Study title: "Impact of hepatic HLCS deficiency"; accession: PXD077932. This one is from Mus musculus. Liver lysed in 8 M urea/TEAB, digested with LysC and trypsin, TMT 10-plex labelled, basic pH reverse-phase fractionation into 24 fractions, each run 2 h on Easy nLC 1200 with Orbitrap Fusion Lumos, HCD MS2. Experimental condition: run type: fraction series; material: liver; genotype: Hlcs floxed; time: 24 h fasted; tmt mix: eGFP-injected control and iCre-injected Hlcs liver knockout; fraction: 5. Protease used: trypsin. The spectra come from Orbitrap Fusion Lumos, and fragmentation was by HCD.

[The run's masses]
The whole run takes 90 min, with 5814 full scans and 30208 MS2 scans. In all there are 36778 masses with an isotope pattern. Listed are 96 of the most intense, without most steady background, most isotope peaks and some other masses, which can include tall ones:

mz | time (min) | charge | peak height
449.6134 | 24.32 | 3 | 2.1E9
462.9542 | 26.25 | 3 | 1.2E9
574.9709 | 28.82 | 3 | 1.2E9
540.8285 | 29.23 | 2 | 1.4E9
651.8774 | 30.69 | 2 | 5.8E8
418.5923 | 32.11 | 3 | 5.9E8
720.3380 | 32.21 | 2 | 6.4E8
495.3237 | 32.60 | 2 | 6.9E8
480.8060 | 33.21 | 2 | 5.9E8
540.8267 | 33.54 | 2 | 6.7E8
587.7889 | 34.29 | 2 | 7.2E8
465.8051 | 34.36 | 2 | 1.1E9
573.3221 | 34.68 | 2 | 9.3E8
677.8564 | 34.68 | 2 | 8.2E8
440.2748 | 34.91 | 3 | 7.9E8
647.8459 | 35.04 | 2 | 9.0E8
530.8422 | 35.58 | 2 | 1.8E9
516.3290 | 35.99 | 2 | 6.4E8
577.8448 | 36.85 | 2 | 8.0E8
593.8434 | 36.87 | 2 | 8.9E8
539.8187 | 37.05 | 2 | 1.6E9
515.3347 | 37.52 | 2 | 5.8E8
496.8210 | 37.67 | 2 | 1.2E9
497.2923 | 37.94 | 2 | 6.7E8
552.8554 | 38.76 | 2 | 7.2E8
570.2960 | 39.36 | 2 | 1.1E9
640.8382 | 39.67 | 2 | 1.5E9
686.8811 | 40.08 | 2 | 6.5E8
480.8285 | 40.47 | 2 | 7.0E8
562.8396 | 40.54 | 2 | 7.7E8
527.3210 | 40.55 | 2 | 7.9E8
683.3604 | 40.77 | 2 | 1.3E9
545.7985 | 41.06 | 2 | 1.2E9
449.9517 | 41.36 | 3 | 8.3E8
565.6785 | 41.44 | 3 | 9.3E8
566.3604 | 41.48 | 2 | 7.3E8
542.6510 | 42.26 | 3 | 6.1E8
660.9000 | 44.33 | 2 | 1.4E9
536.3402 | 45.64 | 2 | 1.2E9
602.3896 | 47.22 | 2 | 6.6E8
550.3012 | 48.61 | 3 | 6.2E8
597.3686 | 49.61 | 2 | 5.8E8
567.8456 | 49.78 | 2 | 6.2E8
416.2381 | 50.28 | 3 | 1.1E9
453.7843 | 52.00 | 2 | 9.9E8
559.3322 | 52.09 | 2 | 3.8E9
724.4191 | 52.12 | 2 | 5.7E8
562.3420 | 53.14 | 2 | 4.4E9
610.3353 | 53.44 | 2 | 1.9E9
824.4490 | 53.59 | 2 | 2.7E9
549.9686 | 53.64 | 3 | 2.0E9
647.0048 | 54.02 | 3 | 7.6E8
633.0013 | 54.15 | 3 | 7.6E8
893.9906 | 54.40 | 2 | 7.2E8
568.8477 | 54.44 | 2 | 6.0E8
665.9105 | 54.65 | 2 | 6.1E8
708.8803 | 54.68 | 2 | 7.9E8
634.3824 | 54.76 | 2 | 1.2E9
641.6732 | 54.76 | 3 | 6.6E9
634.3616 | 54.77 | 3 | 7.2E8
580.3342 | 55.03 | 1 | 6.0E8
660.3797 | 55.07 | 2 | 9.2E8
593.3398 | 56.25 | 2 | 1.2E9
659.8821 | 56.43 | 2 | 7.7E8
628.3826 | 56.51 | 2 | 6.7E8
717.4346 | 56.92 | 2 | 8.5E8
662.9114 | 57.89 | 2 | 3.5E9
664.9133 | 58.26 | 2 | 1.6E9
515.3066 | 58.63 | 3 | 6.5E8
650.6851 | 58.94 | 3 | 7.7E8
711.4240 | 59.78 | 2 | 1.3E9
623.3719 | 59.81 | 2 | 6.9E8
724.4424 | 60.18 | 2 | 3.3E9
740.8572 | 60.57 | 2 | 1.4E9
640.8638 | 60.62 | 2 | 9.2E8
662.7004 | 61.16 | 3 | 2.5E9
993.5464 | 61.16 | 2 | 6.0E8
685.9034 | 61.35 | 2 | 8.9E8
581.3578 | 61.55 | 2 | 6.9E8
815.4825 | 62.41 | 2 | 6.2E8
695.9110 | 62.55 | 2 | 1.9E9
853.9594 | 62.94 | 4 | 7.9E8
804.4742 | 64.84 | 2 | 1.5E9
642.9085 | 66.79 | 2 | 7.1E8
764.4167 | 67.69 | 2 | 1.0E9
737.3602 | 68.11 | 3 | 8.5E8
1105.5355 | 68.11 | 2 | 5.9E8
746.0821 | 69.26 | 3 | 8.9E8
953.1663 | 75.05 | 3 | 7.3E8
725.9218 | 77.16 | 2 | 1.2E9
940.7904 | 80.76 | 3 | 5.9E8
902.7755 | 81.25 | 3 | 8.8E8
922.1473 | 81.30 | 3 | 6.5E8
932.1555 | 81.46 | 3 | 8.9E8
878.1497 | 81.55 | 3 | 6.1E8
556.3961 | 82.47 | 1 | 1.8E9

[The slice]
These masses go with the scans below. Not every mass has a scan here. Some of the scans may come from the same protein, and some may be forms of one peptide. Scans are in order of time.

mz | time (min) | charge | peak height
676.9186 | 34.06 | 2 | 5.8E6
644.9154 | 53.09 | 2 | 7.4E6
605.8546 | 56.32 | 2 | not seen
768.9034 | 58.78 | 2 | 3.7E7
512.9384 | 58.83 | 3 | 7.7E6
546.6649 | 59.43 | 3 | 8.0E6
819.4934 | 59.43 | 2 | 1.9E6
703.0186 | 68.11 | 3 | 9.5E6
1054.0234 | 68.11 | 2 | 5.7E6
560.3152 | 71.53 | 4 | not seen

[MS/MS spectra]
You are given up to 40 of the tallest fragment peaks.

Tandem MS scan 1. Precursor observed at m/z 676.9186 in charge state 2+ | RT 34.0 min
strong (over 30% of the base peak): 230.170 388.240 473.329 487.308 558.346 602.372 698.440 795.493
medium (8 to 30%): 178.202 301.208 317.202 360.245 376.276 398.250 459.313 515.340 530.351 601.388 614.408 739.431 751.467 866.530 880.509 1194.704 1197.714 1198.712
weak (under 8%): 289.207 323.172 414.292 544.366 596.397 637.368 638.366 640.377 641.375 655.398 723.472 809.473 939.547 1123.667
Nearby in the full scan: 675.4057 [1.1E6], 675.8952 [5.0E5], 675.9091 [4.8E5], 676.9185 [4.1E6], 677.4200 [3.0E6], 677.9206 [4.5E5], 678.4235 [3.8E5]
Annotation: 230.170 [whole tag], 289.207 [a1], 317.202 [b1], 323.172 [internal-APPG], 360.245 [a2], 376.276 [y1], 388.240 [b2], 398.250 [y6++], 459.313 [a3], 473.329 [y2], 487.308 [b3], 530.351 [a4], 544.366 [y3], 558.346 [b4], 601.388 [y4], 655.398 [b5], 698.440 [y5], 795.493 [y6], 809.473 [b7], 866.530 [y7], 880.509 [b8]
Best match: [+229.1629]-SAVAPPGAPK[+229.1629] - 99%
Source protein: Eukaryotic peptide chain release factor GTP-binding subunit ERF3A (Gspt1, Q8R050)

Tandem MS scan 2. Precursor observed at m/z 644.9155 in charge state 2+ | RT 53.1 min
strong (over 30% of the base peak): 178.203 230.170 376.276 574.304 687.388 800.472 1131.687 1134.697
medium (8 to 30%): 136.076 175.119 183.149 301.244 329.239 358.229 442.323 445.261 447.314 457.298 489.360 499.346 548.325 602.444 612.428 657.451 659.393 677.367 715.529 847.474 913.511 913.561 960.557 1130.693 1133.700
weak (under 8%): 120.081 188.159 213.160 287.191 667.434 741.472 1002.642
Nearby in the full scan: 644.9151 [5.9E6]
Annotation: 230.170 [whole tag], 287.191 [b1], 358.229 [b2], 376.276 [y1], 445.261 [b3], 457.298 [y6-H2O++], 489.360 [y2], 574.304 [b4], 602.444 [y3], 659.393 [a5], 687.388 [b5], 715.529 [y4], 800.472 [b6], 913.561 [b7], 1002.642 [y7]
Best match: [+229.1629]-GASEIILK[+229.1629] - 50%; alternatively [+229.1629]-GASEILLK[+229.1629] - 50%
The sequence fits with Ile and with Leu.
Source protein: Plasma membrane calcium-transporting ATPase 1 (Atp2b1, G5E829)

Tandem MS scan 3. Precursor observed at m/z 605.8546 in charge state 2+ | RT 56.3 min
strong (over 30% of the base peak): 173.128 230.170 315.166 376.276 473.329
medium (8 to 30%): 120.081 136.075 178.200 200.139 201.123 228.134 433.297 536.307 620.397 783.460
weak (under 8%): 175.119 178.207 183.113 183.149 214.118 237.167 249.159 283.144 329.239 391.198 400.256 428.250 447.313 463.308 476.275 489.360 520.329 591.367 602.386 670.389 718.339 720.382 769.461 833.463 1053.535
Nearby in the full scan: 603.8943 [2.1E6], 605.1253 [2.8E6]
Annotation: 120.081 [F immonium], 136.075 [Y immonium], 173.128 [a2], 183.113 [b2-H2O], 200.139 [internal-NI-CO], 201.123 [b2], 214.118 [internal-VN], 228.134 [internal-NI], 230.170 [whole tag], 315.166 [b3], 376.276 [y1], 391.198 [internal-NIY], 400.256 [a4], 428.250 [b4], 473.329 [y2], 602.386 [y3-H2O], 620.397 [y3], 783.460 [y4]
Best match: TVNIYFPK[+229.1629] - 99%
Source protein: Phospholipase A-2-activating protein (Plaa, P27612)

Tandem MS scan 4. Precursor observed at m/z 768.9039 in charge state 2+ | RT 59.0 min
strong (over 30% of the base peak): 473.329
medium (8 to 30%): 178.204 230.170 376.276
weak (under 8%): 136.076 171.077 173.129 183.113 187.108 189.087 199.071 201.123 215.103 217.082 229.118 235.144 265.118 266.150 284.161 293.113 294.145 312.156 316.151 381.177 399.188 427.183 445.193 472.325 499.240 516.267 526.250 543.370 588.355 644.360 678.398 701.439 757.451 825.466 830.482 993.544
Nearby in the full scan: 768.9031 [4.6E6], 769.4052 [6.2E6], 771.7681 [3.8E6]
Annotation: 136.076 [Y immonium], 173.129 [internal-SL-CO], 183.113 [internal-SL-H2O], 187.108 [internal-DV-CO], 189.087 [a2], 199.071 [b2-H2O], 201.123 [internal-SL], 215.103 [internal-DV], 217.082 [b2], 229.118 [internal-LD], 230.170 [whole tag], 265.118 [internal-YE-CO], 293.113 [internal-YE], 312.156 [b3-H2O], 316.151 [internal-SLD], 376.276 [y1], 427.183 [b4-H2O], 445.193 [b4], 473.329 [y2], 526.250 [b5-H2O], 588.355 [y3], 701.439 [y4], 830.482 [y5], 993.544 [y6]
Best match: ESLDVYELDPK[+229.1629] - 99%
Source protein: Acid ceramidase (Asah1, Q9WV54)

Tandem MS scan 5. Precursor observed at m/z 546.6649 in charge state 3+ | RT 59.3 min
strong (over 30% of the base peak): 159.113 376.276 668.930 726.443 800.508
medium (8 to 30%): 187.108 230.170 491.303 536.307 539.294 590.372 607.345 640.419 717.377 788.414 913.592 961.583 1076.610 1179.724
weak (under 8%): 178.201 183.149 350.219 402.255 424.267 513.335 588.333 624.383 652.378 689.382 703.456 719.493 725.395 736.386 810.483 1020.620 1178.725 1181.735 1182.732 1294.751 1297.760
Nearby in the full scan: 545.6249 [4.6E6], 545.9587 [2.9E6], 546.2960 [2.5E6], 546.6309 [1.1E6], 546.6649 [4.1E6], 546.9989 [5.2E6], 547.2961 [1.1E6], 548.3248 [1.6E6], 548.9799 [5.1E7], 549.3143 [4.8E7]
Annotation: 159.113 [a2], 187.108 [b2], 230.170 [whole tag], 376.276 [y1], 424.267 [internal-GPIR], 491.303 [y2], 590.372 [y3], 640.419 [y9++], 668.930 [y10++], 703.456 [y4], 725.395 [b7], 726.443 [y11++], 800.508 [y5], 913.592 [y6]
Best match: SVDGPIRLPIVDK[+229.1629] - 99%
Source protein: Eukaryotic peptide chain release factor GTP-binding subunit ERF3A (Gspt1, Q8R050)

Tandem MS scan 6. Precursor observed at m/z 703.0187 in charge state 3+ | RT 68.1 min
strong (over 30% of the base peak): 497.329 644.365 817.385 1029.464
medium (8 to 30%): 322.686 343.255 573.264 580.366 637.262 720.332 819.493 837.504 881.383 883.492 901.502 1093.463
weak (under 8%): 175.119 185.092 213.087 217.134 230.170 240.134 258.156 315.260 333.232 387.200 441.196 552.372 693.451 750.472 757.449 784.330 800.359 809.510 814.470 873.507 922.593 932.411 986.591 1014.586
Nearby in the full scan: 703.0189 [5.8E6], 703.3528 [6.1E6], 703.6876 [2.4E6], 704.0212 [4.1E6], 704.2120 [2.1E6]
Annotation: 175.119 [y1], 185.092 [internal-PD-CO], 213.087 [internal-PD], 230.170 [whole tag], 258.156 [y2-CH4SO], 315.260 [a1], 343.255 [b1], 387.200 [y3-CH4SO], 441.196 [y7++], 497.329 [b3], 573.264 [y5-CH4SO], 580.366 [b4-CH4SO], 637.262 [y5], 644.365 [b4], 693.451 [b5-CH4SO], 720.332 [y6-CH4SO], 750.472 [b6-CH4SO], 757.449 [b5], 784.330 [y6], 814.470 [b6], 817.385 [y7-CH4SO], 837.504 [b7-CH4SO], 873.507 [a7], 881.383 [y7], 883.492 [b7-H2O], 901.502 [b7], 932.411 [y8-CH4SO], 986.591 [a8], 1014.586 [b8], 1029.464 [y9-CH4SO], 1093.463 [y9]
Best match: [+229.1629]-LPGM[+15.9949]IGSLPDPFGEEM[+15.9949]R - 99%
Source protein: Acid ceramidase (Asah1, Q9WV54)

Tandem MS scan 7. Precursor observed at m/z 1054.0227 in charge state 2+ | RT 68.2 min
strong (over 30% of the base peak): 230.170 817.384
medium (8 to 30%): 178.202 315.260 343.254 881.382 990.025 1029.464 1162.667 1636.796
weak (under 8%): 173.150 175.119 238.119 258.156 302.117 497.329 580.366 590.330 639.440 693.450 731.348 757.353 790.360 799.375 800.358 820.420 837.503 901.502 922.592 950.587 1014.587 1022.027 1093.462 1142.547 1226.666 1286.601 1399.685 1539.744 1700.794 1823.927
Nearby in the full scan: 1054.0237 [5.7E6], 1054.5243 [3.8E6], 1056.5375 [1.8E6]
Same neutral mass as scan 6, in a different charge state and at about the same time. The peaks in common include that scan's b1, b3, b7, b8, y1, y7 and y9.
Annotation: 175.119 [y1], 230.170 [whole tag], 258.156 [y2-CH4SO], 302.117 [internal-PGM[+15.9949]], 315.260 [a1], 343.254 [b1], 497.329 [b3], 580.366 [b4-CH4SO], 693.450 [b5-CH4SO], 817.384 [y7-CH4SO], 837.503 [b7-CH4SO], 881.382 [y7], 901.502 [b7], 950.587 [b8-CH4SO], 1014.587 [b8], 1022.027 [prec-CH4SO++], 1029.464 [y9-CH4SO], 1093.462 [y9], 1142.547 [y10-CH4SO], 1162.667 [b10-CH4SO], 1226.666 [b10], 1286.601 [y12-CH4SO], 1399.685 [y13-CH4SO], 1700.794 [y16-CH4SO]
Best match: [+229.1629]-LPGM[+15.9949]IGSLPDPFGEEM[+15.9949]R - 90%
Source protein: Acid ceramidase (Asah1, Q9WV54)

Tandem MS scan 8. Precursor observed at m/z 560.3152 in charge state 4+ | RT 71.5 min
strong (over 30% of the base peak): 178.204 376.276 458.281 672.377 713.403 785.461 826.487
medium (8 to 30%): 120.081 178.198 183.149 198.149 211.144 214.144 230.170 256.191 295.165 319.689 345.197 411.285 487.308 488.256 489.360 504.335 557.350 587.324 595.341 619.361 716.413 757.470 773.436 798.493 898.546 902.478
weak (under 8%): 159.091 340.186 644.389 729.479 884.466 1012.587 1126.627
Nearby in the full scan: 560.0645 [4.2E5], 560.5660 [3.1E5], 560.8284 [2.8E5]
Annotation: 183.149 [internal-PL-CO], 211.144 [internal-PL], 230.170 [whole tag], 340.186 [internal-PLE], 345.197 [b1], 376.276 [y1], 458.281 [b2], 487.308 [y2-NH3], 504.335 [y2], 557.350 [b3], 619.361 [y3], 672.377 [b4], 716.413 [y4], 757.470 [a5], 773.436 [y5], 785.461 [b5], 884.466 [y6-H2O], 898.546 [b6], 902.478 [y6], 1012.587 [b7], 1126.627 [b8]
Best match: [+229.1629]-DIVDLLNNPLEGPDQK[+229.1629] - 99%
Source protein: Acyl-coenzyme A thioesterase 3 (Acot3, Q9QYR7)

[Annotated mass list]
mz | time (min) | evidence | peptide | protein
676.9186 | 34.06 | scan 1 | [+229.1629]-SAVAPPGAPK[+229.1629] | Gspt1
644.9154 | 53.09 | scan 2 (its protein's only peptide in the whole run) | [+229.1629]-GASEIILK[+229.1629] (I or L uncertain) | Atp2b1 (rests on one peptide)
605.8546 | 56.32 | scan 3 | TVNIYFPK[+229.1629] | Plaa
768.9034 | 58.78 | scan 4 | ESLDVYELDPK[+229.1629] | Asah1
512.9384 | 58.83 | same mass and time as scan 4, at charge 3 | ESLDVYELDPK[+229.1629] | Asah1
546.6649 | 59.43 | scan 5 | SVDGPIRLPIVDK[+229.1629] | Gspt1
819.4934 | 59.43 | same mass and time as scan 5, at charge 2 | SVDGPIRLPIVDK[+229.1629] | Gspt1
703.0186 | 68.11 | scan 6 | [+229.1629]-LPGM[+15.9949]IGSLPDPFGEEM[+15.9949]R | Asah1
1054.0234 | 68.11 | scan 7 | [+229.1629]-LPGM[+15.9949]IGSLPDPFGEEM[+15.9949]R | Asah1
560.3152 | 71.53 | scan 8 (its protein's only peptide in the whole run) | [+229.1629]-DIVDLLNNPLEGPDQK[+229.1629] | Acot3 (rests on one peptide)

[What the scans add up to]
- Scans 1 and 5: 2 peptides of Eukaryotic peptide chain release factor GTP-binding subunit ERF3A (Gspt1, Q8R050). These scans cover residues 199-208 and 434-446 of its 636 residues.
- Scans 4, 6 and 7: 2 peptides of Acid ceramidase (Asah1, Q9WV54). These scans cover residues 100-116 and 299-309 of its 394 residues.